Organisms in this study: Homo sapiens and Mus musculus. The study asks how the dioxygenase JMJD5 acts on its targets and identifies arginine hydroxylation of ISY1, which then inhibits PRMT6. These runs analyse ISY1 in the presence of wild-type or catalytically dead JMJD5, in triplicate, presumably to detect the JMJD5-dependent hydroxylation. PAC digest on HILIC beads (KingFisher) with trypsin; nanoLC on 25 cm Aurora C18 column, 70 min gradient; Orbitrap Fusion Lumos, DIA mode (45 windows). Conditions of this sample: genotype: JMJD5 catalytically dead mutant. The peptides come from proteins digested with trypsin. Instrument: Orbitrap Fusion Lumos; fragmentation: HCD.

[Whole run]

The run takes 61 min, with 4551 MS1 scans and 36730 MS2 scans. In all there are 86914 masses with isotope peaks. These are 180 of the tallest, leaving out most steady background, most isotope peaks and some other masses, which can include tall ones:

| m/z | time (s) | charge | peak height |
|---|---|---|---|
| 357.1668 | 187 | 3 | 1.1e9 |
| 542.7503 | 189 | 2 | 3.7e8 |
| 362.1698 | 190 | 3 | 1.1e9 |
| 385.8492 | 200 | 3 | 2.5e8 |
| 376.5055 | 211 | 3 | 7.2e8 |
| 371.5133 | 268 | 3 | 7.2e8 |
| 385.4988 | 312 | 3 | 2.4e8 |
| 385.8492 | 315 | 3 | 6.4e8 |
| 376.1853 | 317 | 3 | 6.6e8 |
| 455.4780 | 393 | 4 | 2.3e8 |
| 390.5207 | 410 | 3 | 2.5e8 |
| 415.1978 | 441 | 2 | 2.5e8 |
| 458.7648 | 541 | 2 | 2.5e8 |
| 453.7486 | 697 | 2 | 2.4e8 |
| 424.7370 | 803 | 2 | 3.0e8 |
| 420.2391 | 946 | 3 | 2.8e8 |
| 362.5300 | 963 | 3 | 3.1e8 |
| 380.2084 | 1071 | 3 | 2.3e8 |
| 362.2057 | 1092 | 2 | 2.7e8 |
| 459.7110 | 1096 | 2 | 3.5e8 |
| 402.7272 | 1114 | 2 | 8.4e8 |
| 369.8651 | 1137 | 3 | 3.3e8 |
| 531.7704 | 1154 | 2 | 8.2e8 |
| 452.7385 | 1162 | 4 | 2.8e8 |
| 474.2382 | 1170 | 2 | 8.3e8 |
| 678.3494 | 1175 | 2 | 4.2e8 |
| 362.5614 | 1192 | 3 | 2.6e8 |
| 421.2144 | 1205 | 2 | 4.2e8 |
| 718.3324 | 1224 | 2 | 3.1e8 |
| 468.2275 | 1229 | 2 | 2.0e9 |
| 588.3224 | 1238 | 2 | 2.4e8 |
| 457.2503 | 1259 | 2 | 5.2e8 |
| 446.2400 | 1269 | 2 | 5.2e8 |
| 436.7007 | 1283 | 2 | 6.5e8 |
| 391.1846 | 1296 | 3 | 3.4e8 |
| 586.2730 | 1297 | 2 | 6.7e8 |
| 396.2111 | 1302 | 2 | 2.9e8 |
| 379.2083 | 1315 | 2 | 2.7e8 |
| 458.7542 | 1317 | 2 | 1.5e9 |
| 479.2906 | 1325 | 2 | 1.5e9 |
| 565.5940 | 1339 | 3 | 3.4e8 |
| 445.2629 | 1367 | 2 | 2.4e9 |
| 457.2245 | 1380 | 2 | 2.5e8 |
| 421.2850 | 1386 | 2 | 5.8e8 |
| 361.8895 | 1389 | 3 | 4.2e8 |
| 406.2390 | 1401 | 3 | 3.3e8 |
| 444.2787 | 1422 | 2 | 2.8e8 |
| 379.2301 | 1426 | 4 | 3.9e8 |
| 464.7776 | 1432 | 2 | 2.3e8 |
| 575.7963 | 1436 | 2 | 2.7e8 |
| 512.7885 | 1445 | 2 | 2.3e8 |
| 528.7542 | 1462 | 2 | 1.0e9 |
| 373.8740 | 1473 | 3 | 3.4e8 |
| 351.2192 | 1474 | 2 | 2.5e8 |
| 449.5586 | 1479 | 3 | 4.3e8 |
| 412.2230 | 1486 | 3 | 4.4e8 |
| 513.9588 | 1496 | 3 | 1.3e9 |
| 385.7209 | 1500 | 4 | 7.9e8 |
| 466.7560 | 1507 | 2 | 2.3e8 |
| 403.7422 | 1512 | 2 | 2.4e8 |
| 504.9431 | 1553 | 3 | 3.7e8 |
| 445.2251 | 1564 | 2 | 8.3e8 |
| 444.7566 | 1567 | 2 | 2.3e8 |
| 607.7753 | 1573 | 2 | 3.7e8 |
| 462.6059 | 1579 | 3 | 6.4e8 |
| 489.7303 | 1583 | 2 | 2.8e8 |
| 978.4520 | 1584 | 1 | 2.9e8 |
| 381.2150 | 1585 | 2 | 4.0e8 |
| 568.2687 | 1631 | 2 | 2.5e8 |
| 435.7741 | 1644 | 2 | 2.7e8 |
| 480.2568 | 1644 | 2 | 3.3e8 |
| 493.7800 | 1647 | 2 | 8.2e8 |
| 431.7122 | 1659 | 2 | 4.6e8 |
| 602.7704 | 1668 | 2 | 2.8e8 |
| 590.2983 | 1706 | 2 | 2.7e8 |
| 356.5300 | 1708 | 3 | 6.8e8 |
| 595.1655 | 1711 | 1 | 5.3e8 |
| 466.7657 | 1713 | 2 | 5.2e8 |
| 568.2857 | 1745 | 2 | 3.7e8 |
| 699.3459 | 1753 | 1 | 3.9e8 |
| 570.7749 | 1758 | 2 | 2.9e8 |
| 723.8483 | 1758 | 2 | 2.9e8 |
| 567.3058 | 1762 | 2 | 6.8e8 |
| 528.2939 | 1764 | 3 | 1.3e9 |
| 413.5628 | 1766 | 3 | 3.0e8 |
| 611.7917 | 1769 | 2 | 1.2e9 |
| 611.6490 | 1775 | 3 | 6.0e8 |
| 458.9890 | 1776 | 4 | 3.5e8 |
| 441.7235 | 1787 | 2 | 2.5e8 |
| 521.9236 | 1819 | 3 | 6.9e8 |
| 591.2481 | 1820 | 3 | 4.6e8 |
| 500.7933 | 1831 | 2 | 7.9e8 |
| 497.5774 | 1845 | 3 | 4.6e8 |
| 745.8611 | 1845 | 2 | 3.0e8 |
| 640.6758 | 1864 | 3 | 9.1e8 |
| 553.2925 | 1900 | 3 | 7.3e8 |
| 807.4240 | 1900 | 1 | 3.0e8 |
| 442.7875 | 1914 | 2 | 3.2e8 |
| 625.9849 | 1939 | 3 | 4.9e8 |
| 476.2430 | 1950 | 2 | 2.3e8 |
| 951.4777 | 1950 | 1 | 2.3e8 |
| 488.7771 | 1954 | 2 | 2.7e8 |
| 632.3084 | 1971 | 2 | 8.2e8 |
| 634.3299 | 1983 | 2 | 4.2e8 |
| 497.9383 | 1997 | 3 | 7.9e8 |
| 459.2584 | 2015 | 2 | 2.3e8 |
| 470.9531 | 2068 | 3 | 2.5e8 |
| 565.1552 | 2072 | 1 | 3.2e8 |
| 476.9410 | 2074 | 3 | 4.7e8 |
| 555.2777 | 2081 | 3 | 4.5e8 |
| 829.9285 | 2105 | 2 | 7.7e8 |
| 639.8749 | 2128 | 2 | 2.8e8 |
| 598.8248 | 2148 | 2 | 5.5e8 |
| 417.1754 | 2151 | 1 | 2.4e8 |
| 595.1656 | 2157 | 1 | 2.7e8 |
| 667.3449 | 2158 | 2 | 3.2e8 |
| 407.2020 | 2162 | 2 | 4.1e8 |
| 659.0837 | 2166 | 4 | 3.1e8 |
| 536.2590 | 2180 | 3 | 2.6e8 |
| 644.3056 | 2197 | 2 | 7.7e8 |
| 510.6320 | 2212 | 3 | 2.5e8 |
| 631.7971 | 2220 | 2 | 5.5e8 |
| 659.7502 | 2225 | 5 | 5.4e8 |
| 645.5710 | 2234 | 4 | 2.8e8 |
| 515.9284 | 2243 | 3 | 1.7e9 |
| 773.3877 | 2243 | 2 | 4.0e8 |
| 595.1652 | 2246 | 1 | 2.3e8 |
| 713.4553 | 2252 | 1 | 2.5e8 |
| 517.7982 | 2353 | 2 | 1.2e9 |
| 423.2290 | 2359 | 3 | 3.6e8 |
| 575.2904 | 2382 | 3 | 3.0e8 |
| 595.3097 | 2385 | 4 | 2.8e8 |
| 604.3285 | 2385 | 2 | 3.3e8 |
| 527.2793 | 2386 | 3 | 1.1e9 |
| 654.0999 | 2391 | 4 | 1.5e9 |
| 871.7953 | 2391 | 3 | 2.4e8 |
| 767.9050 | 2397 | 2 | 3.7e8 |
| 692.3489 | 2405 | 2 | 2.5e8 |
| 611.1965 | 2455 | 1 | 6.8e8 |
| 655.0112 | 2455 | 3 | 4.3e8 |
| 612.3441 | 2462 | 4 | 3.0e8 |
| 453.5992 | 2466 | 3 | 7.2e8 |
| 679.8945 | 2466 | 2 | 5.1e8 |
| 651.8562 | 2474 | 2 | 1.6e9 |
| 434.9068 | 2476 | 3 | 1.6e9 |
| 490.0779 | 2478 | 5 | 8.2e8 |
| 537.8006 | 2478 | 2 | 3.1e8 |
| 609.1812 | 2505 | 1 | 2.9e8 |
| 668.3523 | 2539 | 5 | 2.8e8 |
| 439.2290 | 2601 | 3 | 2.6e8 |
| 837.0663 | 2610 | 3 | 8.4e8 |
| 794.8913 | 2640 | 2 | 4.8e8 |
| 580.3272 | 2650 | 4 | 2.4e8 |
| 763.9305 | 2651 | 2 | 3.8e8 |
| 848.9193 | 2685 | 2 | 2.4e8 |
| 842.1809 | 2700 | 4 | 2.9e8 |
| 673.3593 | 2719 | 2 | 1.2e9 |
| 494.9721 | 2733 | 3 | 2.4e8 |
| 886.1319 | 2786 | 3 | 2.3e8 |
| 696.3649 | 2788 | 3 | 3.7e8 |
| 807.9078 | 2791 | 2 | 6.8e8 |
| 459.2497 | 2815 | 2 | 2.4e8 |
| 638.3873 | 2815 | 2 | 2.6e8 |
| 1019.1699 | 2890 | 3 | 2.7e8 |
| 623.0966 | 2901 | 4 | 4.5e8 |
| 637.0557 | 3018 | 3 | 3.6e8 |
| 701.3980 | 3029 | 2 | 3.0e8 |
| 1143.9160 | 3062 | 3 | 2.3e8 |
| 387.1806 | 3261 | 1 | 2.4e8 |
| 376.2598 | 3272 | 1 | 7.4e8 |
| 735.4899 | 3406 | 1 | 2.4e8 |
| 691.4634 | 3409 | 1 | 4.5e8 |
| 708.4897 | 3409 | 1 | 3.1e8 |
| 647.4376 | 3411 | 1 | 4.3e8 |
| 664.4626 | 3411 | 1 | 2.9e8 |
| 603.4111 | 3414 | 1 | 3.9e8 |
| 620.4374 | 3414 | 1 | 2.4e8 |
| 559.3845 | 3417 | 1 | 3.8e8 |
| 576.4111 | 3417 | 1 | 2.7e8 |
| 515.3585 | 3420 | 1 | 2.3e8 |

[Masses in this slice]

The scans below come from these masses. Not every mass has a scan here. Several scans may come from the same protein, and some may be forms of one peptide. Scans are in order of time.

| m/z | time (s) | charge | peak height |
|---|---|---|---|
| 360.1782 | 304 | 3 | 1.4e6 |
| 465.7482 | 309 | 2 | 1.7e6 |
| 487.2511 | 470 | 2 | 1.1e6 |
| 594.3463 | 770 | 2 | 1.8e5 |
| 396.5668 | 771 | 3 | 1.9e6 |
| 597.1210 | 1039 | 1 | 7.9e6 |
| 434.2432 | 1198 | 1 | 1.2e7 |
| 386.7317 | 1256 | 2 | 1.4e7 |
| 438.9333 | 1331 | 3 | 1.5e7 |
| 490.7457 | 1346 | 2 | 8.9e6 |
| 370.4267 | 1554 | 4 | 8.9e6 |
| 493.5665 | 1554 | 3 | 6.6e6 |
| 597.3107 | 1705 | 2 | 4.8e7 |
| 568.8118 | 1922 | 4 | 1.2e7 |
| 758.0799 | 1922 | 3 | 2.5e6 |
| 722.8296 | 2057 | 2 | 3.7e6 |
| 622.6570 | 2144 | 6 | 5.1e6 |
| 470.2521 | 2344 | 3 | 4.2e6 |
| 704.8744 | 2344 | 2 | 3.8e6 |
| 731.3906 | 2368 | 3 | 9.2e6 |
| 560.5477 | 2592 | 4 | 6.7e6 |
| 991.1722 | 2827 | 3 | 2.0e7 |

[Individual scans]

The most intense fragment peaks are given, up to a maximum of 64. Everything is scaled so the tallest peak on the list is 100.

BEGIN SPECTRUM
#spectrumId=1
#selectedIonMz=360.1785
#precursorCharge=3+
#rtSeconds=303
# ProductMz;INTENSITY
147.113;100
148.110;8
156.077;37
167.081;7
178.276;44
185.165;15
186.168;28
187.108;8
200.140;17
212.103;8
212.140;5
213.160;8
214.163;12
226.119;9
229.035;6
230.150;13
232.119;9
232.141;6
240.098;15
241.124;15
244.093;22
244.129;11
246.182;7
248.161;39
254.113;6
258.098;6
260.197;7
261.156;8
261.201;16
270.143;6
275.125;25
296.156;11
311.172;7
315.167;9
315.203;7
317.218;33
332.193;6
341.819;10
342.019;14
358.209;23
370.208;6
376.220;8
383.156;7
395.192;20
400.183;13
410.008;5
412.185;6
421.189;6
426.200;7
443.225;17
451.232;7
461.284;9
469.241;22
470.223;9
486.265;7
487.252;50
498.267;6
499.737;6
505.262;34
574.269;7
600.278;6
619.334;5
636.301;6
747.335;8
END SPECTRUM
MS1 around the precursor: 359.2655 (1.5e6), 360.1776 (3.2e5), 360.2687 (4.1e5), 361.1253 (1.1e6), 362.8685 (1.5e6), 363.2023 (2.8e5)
Proposed sequence: AKDQMEQTK, probability 99%
Peak identities: y1 at 147.11, b2 at 200.14, y2-H2O at 230.15, y4-H2O^2+ at 244.13, y2 at 248.16, b3 at 315.17, y3-H2O at 358.21, y3 at 376.22, b4-NH3 at 426.20, b4 at 443.23, y4-H2O at 487.25, y4 at 505.26, b5 at 574.27, y5 at 636.30, y6-NH3 at 747.34

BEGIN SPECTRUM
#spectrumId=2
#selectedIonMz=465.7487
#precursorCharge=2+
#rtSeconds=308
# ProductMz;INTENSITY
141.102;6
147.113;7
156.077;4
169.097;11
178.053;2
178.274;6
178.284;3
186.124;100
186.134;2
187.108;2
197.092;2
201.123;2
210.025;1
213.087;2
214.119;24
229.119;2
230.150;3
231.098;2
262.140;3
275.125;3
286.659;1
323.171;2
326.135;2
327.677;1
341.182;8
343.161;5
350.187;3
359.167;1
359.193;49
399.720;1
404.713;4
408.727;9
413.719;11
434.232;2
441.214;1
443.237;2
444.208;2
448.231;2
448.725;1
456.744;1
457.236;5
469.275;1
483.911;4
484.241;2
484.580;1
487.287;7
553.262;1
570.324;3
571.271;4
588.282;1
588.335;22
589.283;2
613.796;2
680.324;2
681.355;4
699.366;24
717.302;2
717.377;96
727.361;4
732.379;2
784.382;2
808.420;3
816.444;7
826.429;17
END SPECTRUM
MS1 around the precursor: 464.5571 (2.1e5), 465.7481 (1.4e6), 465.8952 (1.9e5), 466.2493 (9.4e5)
Proposed sequence: NVETKPDK, probability 99%
Peak identities: y1 at 147.11, a2 at 186.12, b2-NH3 at 197.09, int VE-CO at 201.12, int PD at 213.09, b2 at 214.12, int VE at 229.12, int TK at 230.15, int ET at 231.10, y2 at 262.14, b5^2+ at 286.66, b3-NH3 at 326.14, y3-H2O at 341.18, b3 at 343.16, y6-H2O^2+ at 350.19, y3 at 359.19, y7-H2O^2+ at 399.72, y7^2+ at 408.73, b4 at 444.21, parent-H2O^2+ at 456.74, parent-NH3^2+ at 457.24, y4-H2O at 469.28, y4 at 487.29, y5-H2O at 570.32, y5 at 588.34, y6-H2O at 699.37, y6 at 717.38, b7 at 784.38, y7 at 816.44

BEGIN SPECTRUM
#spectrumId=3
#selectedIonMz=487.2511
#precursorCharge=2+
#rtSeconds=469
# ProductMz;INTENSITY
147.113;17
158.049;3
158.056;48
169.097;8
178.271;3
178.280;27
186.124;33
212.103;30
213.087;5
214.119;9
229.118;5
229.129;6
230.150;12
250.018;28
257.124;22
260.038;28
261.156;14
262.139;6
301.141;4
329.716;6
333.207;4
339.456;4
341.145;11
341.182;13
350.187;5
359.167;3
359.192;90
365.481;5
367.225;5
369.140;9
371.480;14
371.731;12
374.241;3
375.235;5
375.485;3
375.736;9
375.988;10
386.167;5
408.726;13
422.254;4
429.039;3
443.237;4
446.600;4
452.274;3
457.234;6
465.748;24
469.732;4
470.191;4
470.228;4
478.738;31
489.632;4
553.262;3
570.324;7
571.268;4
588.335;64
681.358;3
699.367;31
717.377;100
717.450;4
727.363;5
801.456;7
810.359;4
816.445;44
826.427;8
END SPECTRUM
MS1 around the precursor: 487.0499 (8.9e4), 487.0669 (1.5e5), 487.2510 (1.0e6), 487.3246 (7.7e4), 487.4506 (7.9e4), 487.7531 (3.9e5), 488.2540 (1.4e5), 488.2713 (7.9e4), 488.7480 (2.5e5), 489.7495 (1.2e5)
Against scan 2, the neutral mass is about 43.00 Da heavier. Recurring here: that scan's y1, y2, y3, y5, y6, y7 and y7^2+. Moved by the same mass: that scan's b2 to 257.12, b3 to 386.17.
Proposed sequence: [Carbamyl]-NVETKPDK, probability 90%
Peak identities: y1 at 147.11, b1 at 158.06, int PD at 213.09, int VE at 229.12, a2 at 229.13, int TK at 230.15, b2 at 257.12, y2 at 262.14, y3-H2O at 341.18, y6-H2O^2+ at 350.19, y3 at 359.19, b3-NH3 at 369.14, b3 at 386.17, y7^2+ at 408.73, b4-NH3 at 470.19, parent-NH3^2+ at 478.74, y5-H2O at 570.32, y5 at 588.34, y6-H2O at 699.37, y6 at 717.38, b7-NH3 at 810.36, y7 at 816.45

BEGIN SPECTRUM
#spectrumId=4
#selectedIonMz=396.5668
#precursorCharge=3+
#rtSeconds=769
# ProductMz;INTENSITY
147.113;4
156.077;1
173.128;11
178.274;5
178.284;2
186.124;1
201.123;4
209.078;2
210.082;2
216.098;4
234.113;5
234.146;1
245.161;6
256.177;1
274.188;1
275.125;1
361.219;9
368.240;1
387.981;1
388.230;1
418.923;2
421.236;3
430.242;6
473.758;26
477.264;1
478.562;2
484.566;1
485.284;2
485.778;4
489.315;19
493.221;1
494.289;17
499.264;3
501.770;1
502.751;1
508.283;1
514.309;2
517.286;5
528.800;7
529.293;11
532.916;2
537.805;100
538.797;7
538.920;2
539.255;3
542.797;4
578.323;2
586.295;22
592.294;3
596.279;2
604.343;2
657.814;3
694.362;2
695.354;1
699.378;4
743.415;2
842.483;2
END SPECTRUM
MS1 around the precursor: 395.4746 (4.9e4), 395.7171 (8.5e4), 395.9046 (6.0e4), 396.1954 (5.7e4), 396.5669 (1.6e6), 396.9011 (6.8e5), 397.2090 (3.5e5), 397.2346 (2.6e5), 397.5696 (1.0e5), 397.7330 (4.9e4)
Proposed sequence: LSQVRDVRSK, probability 99%
Peak identities: y1 at 147.11, a2 at 173.13, b2 at 201.12, int SQ at 216.10, y2 at 234.15, y4^2+ at 245.16, int VR at 256.18, y8-H2O^2+ at 485.28, y8-NH3^2+ at 485.78, y4 at 489.32, y8^2+ at 494.29, int QVRD at 499.26, y9-H2O^2+ at 528.80, y9-NH3^2+ at 529.29, y9^2+ at 537.81, y5 at 604.34, b6 at 699.38, y6-NH3 at 743.42, y7-NH3 at 842.48

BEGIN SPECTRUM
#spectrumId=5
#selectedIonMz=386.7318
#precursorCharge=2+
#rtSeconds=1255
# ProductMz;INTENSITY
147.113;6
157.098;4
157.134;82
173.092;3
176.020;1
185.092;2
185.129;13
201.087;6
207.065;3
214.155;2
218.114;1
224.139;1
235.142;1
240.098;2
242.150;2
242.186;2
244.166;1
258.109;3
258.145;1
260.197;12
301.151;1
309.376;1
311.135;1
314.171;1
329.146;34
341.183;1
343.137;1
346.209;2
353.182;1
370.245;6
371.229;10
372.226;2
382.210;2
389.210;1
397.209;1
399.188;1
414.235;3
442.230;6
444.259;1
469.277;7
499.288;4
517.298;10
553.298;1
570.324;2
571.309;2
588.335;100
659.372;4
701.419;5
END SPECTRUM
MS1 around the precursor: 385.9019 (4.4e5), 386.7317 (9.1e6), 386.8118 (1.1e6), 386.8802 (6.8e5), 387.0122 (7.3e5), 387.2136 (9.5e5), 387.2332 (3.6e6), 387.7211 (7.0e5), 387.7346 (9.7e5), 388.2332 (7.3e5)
Proposed sequence: unknown

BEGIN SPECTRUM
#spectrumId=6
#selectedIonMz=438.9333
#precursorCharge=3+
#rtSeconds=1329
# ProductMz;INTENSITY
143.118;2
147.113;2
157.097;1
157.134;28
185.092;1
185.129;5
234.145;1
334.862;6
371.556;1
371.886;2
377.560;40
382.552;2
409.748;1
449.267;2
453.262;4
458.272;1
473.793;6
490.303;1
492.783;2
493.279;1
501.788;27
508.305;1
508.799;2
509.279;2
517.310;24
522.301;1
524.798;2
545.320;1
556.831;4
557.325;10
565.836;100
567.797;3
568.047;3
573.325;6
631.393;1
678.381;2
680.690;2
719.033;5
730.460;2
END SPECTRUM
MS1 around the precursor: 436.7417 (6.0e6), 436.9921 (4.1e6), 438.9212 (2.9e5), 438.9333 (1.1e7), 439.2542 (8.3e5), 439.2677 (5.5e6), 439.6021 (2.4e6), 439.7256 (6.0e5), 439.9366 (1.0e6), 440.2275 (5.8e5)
Proposed sequence: AIPSSVRITRSK, probability 90%
Peak identities: y1 at 147.11, int PS-CO at 157.10, a2 at 157.13, int PS at 185.09, b2 at 185.13, y2 at 234.15, y10^3+ at 377.56, int ITRS at 458.27, y8^2+ at 473.79, y9-H2O^2+ at 508.31, y9-NH3^2+ at 508.80, y9^2+ at 517.31, y10-H2O^2+ at 556.83, y10-NH3^2+ at 557.33, y10^2+ at 565.84

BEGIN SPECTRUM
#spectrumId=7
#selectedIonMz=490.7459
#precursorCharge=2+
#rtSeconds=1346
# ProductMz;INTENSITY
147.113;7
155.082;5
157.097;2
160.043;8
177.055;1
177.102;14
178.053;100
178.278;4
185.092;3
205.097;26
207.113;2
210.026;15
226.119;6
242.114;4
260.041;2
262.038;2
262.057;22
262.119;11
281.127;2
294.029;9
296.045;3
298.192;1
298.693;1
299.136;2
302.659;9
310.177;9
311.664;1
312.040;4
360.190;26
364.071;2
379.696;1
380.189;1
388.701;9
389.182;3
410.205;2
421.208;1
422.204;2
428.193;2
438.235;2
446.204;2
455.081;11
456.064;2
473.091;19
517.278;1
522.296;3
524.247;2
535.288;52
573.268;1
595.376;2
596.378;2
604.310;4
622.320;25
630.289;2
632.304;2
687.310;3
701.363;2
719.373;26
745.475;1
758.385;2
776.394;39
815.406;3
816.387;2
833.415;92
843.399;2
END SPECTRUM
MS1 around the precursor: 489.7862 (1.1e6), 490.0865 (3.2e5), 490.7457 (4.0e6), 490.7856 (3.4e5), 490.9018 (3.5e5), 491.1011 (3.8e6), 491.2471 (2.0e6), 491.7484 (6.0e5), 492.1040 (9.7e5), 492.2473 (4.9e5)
Proposed sequence: FGGPSPQYK, probability 99%
Peak identities: y1 at 147.11, int GP at 155.08, int PS-CO at 157.10, a2 at 177.10, int PS at 185.09, b2 at 205.10, int PQ at 226.12, int GPS at 242.11, b3 at 262.12, int GGPS at 299.14, y5-H2O^2+ at 302.66, y2 at 310.18, y5^2+ at 311.66, y6^2+ at 360.19, y7-H2O^2+ at 379.70, y7-NH3^2+ at 380.19, y7^2+ at 388.70, int PQY at 389.18, int PSPQ at 410.21, y3-NH3 at 421.21, b5-H2O at 428.19, y3 at 438.24, b5 at 446.20, y4-H2O at 517.28, y4 at 535.29, int PSPQY at 573.27, y5-H2O at 604.31, y5 at 622.32, y6-H2O at 701.36, y6 at 719.37, y7-H2O at 758.39, y7 at 776.39, y8-H2O at 815.41, y8-NH3 at 816.39, y8 at 833.42

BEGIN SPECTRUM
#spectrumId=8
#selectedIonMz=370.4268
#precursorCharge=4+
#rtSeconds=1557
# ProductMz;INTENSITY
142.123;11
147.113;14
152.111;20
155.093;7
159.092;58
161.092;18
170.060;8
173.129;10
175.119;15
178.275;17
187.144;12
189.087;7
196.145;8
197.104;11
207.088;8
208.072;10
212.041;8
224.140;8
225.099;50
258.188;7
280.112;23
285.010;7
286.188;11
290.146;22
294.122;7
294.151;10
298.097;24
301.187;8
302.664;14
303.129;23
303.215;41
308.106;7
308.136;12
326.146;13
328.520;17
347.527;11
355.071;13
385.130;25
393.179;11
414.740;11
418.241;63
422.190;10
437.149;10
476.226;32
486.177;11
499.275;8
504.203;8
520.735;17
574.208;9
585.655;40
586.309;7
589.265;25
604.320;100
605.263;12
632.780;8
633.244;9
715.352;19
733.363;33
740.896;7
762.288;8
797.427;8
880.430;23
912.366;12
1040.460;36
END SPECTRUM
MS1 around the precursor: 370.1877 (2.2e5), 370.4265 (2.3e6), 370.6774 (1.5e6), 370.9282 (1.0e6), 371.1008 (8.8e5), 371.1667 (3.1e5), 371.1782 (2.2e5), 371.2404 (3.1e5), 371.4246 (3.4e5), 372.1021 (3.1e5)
Proposed sequence: LTSHC[Carbamidomethyl]FEWDRK, probability 99%
Peak identities: y1 at 147.11, y2^2+ at 152.11, W immonium at 159.09, int TS-CO at 161.09, a2 at 187.14, int TS at 189.09, int SH-CO at 197.10, int SH-H2O at 207.09, int SH at 225.10, int C[Carbamidomethyl]F-CO at 280.11, y2-NH3 at 286.19, y6^3+ at 294.15, int HC[Carbamidomethyl] at 298.10, y4^2+ at 302.66, y2 at 303.22, int C[Carbamidomethyl]F at 308.11, int TSH-H2O at 308.14, int TSH at 326.15, int SHC[Carbamidomethyl] at 385.13, y8^3+ at 393.18, y3 at 418.24, y9^3+ at 422.19, int C[Carbamidomethyl]FE at 437.15, int TSHC[Carbamidomethyl] at 486.18, y7^2+ at 520.74, int HC[Carbamidomethyl]FE at 574.21, y4-H2O at 586.31, y8^2+ at 589.27, y4 at 604.32, y9^2+ at 632.78, y5-H2O at 715.35, y5 at 733.36, y6 at 880.43, y7 at 1040.46

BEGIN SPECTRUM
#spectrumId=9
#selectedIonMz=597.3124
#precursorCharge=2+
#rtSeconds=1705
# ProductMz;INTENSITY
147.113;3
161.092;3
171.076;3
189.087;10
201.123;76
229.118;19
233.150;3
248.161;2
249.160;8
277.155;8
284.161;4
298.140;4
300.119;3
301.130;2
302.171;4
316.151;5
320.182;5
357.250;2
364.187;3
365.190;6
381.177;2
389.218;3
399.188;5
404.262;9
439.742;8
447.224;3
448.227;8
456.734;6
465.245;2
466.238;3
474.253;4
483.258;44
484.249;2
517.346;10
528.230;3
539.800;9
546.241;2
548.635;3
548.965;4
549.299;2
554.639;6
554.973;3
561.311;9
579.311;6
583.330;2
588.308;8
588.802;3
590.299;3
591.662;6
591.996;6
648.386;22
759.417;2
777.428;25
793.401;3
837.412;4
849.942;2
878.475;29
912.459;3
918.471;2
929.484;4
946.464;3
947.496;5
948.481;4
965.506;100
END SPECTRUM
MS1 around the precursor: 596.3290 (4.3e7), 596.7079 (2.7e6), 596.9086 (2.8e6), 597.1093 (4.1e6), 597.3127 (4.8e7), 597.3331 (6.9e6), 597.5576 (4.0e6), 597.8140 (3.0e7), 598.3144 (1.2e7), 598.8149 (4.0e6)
Proposed sequence: DISTEMIRTK, probability 99%
Peak identities: y1 at 147.11, int ST-CO at 161.09, int ST-H2O at 171.08, int ST at 189.09, a2 at 201.12, b2 at 229.12, y2 at 248.16, int IST-H2O at 284.16, b3-H2O at 298.14, int IST at 302.17, b3 at 316.15, y6^2+ at 389.22, b4-H2O at 399.19, y3 at 404.26, y7^2+ at 439.74, y8-H2O^2+ at 474.25, y8^2+ at 483.26, y4 at 517.35, b5-H2O at 528.23, y9^2+ at 539.80, b5 at 546.24, parent-H2O^2+ at 588.31, parent-NH3^2+ at 588.80, y5 at 648.39, y6-H2O at 759.42, y6 at 777.43, y7 at 878.48, a8 at 918.47, b8 at 946.46, y8-H2O at 947.50, y8-NH3 at 948.48, y8 at 965.51

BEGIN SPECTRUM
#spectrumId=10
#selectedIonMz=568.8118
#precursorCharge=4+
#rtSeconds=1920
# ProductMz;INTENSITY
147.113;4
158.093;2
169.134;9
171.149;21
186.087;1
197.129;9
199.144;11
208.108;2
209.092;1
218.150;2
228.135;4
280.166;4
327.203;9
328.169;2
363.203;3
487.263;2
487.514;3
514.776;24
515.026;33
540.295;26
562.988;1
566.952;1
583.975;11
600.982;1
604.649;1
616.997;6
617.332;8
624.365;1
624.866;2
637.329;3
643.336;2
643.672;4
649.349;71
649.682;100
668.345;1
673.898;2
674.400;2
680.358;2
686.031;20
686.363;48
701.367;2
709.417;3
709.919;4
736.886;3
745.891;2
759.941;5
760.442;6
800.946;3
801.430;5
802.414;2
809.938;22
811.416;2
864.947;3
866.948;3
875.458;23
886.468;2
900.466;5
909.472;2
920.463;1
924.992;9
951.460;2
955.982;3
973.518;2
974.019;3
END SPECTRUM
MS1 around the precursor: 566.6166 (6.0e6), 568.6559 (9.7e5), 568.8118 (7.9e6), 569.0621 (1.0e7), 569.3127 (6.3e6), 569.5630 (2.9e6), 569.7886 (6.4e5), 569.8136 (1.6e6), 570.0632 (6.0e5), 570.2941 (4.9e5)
Proposed sequence: VVQPVMPTSLRMTRSATQAAK, probability 90%
Peak identities: y1 at 147.11, a2 at 171.15, b2 at 199.14, y2 at 218.15, b3 at 327.20, int PVM at 328.17, y18^4+ at 487.26, y18^4+ isotope at 487.51, y15^3+ at 540.30, y16^3+ at 583.98, y17^3+ at 617.00, y17^3+ isotope at 617.33, y18^3+ at 649.35, y18^3+ isotope at 649.68, int PTSLRM at 686.36, y15-NH3^2+ at 801.43, y15^2+ at 809.94, y16-NH3^2+ at 866.95, y16^2+ at 875.46, y17^2+ at 924.99, y18^2+ at 973.52, y18^2+ isotope at 974.02

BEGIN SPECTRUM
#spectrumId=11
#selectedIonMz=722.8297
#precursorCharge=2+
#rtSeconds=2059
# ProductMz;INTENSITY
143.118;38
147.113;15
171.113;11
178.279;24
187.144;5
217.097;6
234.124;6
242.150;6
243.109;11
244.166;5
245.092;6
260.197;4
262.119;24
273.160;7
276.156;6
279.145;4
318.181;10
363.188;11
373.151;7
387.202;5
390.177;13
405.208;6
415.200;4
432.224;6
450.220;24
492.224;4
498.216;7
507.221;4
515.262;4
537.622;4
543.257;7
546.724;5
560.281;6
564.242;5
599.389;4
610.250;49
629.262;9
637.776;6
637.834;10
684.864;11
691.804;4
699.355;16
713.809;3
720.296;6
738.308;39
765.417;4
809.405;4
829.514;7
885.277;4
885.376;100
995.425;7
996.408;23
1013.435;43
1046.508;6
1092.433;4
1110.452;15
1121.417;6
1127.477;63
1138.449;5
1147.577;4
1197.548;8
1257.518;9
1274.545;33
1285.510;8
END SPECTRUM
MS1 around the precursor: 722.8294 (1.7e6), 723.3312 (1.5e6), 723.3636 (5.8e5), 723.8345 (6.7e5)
Proposed sequence: GIFNQFQC[Carbamidomethyl]SSEK, probability 99%
Peak identities: a2 at 143.12, y1 at 147.11, b2 at 171.11, int FN-CO at 234.12, int NQ at 243.11, int FN at 262.12, y2 at 276.16, b3 at 318.18, y3 at 363.19, int FNQ at 390.18, b4-NH3 at 415.20, b4 at 432.22, y4 at 450.22, y8-H2O^2+ at 498.22, y8^2+ at 507.22, b5-NH3 at 543.26, b5 at 560.28, y9^2+ at 564.24, y5 at 610.25, y10-NH3^2+ at 629.26, y10^2+ at 637.78, y6-H2O at 720.30, y6 at 738.31, y7 at 885.38, y8-NH3 at 996.41, y8 at 1013.44, y9-NH3 at 1110.45, y9 at 1127.48, y10-NH3 at 1257.52, y10 at 1274.55

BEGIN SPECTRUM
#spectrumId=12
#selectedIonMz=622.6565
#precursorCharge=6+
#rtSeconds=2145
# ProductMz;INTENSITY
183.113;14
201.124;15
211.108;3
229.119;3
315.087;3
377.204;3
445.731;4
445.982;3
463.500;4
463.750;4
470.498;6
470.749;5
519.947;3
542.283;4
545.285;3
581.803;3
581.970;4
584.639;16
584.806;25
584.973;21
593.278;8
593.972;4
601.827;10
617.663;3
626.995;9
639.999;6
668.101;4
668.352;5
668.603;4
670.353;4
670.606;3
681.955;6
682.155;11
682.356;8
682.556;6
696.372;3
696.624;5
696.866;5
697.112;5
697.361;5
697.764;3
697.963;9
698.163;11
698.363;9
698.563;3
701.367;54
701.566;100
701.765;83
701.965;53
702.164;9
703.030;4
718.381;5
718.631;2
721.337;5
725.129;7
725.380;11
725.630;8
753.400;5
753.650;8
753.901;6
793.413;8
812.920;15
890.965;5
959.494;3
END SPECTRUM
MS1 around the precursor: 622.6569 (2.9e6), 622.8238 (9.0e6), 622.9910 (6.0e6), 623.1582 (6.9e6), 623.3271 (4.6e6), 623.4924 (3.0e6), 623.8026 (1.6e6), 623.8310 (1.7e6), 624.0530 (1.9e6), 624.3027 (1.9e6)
Proposed sequence: EVPSLERNEGRIAQPHHGVPYFRNILQSETEK, probability 60%
Peak identities: a2 at 201.12, b2-H2O at 211.11, b2 at 229.12, y3 at 377.20, y13^3+ at 542.28, y30^6+ at 584.64, y30^6+ isotope at 584.81, y30^6+ 2nd isotope at 584.97, y5 at 593.28, y16^3+ at 640.00, b12-NH3^2+ at 682.36, b19^3+ at 703.03, y6 at 721.34, b7-H2O at 793.41, y13^2+ at 812.92, y15^2+ at 890.97, y16^2+ at 959.49

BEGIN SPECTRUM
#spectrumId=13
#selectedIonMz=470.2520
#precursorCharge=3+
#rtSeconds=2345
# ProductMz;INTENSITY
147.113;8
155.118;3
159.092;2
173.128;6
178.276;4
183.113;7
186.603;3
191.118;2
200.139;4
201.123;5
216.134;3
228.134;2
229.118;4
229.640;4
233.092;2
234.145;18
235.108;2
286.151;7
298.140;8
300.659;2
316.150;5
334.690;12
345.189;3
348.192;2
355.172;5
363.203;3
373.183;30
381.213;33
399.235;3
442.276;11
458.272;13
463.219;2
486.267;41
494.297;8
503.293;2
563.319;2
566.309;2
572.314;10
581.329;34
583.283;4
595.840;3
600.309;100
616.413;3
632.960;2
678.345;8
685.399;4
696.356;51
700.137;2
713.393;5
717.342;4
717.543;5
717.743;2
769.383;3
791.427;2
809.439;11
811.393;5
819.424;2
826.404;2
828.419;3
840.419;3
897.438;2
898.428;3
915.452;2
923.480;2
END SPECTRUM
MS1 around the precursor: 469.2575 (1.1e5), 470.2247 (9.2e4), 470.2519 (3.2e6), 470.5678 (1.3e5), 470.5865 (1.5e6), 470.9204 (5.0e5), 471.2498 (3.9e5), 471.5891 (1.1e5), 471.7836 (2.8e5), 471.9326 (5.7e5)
Proposed sequence: RESLNIDSIFSK, probability 99%
Peak identities: y1 at 147.11, int SL-CO at 173.13, int SL-H2O at 183.11, int LN-CO at 200.14, int SL at 201.12, y2-H2O at 216.13, int LN at 228.13, int ID at 229.12, y2 at 234.15, int FS at 235.11, b2 at 286.15, int IDS-H2O at 298.14, b5^2+ at 300.66, int IDS at 316.15, a3 at 345.19, b6-H2O^2+ at 348.19, b3-H2O at 355.17, y3-H2O at 363.20, b3 at 373.18, y3 at 381.21, a4 at 458.27, int DSIF at 463.22, b4 at 486.27, y4 at 494.30, y5-H2O at 563.32, a5 at 572.31, y5 at 581.33, b5-NH3 at 583.28, b5 at 600.31, y6-H2O at 678.35, a6 at 685.40, y6 at 696.36, b6 at 713.39, y7-H2O at 791.43, y7 at 809.44, b7-NH3 at 811.39, b7 at 828.42, b8-H2O at 897.44, b8-NH3 at 898.43, b8 at 915.45, y8 at 923.48

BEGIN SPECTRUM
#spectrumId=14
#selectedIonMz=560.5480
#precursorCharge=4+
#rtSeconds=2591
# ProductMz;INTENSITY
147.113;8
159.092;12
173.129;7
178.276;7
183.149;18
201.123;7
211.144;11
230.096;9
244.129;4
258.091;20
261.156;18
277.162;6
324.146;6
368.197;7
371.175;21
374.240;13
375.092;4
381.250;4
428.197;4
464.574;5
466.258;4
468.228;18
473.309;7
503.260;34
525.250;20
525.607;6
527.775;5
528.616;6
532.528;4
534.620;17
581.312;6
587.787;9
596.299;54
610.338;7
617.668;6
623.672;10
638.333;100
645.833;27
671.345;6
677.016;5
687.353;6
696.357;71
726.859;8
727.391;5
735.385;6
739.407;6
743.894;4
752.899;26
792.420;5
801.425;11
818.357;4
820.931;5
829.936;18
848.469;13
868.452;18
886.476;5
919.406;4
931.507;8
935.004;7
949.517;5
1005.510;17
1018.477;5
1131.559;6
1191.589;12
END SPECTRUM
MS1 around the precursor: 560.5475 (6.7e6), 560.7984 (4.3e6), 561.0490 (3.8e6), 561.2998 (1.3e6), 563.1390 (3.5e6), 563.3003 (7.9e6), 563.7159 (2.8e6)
Proposed sequence: LPC[Carbamidomethyl]PLGPLTVWHEEHVLNK, probability 90%; else PLC[Carbamidomethyl]PLGPLTVWHEEHVLNK, probability 5%
Peak identities, taking the likeliest candidate: y1 at 147.11, W immonium at 159.09, int TV-CO at 173.13, a2 at 183.15, int TV at 201.12, b2 at 211.14, int PC[Carbamidomethyl]-CO at 230.10, y2-NH3 at 244.13, int PC[Carbamidomethyl] at 258.09, y2 at 261.16, int WH at 324.15, b3 at 371.18, y3 at 374.24, int LGPL at 381.25, int C[Carbamidomethyl]PLG at 428.20, y11^3+ at 464.57, b4 at 468.23, y4 at 473.31, y8^2+ at 503.26, int PC[Carbamidomethyl]PLG at 525.25, y13^3+ at 534.62, b5 at 581.31, y9-NH3^2+ at 587.79, y9^2+ at 596.30, a6 at 610.34, y16^3+ at 623.67, b6 at 638.33, y10^2+ at 645.83, y17^3+ at 677.02, y11-H2O^2+ at 687.35, y11^2+ at 696.36, b7 at 735.39, y6 at 739.41, y12-H2O^2+ at 743.89, y12^2+ at 752.90, y13-H2O^2+ at 792.42, y13^2+ at 801.43, y14-H2O^2+ at 820.93, y14^2+ at 829.94, b8 at 848.47, y7 at 868.45, y15^2+ at 886.48, b9-H2O at 931.51, y16^2+ at 935.00, b9 at 949.52, y8 at 1005.51, y9 at 1191.59

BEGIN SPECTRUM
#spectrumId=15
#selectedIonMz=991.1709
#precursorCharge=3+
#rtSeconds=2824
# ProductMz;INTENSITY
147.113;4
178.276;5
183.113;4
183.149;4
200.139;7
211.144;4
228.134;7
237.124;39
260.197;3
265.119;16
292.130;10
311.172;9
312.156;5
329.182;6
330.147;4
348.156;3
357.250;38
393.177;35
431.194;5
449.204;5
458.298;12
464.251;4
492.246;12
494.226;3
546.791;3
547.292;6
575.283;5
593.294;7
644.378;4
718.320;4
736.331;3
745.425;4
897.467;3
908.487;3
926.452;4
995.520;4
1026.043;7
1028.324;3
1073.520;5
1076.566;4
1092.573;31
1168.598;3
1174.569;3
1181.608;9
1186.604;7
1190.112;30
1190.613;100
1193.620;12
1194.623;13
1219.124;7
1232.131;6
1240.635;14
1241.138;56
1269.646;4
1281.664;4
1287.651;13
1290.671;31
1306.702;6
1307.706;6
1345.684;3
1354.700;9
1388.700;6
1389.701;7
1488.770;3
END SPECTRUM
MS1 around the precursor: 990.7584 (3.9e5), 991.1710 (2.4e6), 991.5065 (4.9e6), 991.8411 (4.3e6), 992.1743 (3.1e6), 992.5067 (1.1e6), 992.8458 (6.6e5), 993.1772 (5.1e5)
Proposed sequence: TYQVTPMTPRSANAFLTPSYTWTPLK, probability 99%
Peak identities: y1 at 147.11, int PL-CO at 183.15, int QV-CO at 200.14, int PL at 211.14, int QV at 228.13, a2 at 237.12, y2 at 260.20, b2 at 265.12, int YQ at 292.13, int QVT-H2O at 311.17, int QVT at 329.18, int TPM at 330.15, int PSY at 348.16, y3 at 357.25, b3 at 393.18, int TPMT at 431.19, int TPSY at 449.20, y4 at 458.30, a4 at 464.25, b4 at 492.25, y9^2+ at 546.79, b5-H2O at 575.28, b5 at 593.29, y5 at 644.38, int PSYTWT at 736.33, y6 at 745.43, y7 at 908.49, y8 at 995.52, y9 at 1092.57, y21-NH3^2+ at 1181.61, y21^2+ at 1190.11, y10 at 1193.62, y10 isotope at 1194.62, y22-NH3^2+ at 1232.13, y22^2+ at 1240.64, y23-NH3^2+ at 1281.66, y11 at 1306.70, y11 isotope at 1307.71, y24-NH3^2+ at 1345.68

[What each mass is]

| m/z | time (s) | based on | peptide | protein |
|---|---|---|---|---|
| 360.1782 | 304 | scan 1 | AKDQMEQTK | DLGAP5 |
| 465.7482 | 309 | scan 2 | NVETKPDK | DLGAP5 |
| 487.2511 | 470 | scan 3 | [Carbamyl]-NVETKPDK | DLGAP5 |
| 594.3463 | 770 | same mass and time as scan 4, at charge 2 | LSQVRDVRSK | USP54 |
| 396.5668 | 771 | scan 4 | LSQVRDVRSK | USP54 |
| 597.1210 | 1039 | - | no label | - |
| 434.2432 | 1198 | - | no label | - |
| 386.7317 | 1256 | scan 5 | no label | - |
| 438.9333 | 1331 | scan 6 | AIPSSVRITRSK | DLGAP5 |
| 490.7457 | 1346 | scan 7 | FGGPSPQYK | USP54 |
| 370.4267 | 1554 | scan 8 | LTSHC[Carbamidomethyl]FEWDRK | DLGAP5 |
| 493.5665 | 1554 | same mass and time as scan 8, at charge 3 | LTSHC[Carbamidomethyl]FEWDRK | DLGAP5 |
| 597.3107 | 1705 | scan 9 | DISTEMIRTK | DLGAP5 |
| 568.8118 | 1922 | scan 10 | VVQPVMPTSLRMTRSATQAAK | DLGAP5 |
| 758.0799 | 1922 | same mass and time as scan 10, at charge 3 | VVQPVMPTSLRMTRSATQAAK | DLGAP5 |
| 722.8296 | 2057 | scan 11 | GIFNQFQC[Carbamidomethyl]SSEK | USP54 |
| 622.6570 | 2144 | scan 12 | EVPSLERNEGRIAQPHHGVPYFRNILQSETEK (uncertain) | DLGAP5, if the peptide is right |
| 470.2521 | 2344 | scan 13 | RESLNIDSIFSK | USP54 |
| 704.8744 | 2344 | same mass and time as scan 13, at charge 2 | RESLNIDSIFSK | USP54 |
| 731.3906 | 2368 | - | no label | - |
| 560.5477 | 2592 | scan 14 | LPC[Carbamidomethyl]PLGPLTVWHEEHVLNK | DLGAP5 |
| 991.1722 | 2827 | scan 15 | TYQVTPMTPRSANAFLTPSYTWTPLK | DLGAP5 |

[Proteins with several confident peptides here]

- Scans 1, 2, 3, 6, 8, 9, 10, 14 and 15: 8 peptides of Disks large-associated protein 5 (DLGAP5, Q15398). These scans cover residues 13-22, 145-165, 194-214, 251-258, 322-347, 379-397 and 444-454 of its 846 residues. Scan 12 may belong here too.
- Scans 4, 7, 11 and 13: 4 peptides of Ubiquitin carboxyl-terminal hydrolase 54 (USP54, Q70EL1). These scans cover residues 81-92, 580-591, 628-636 and 1237-1246 of its 1684 residues.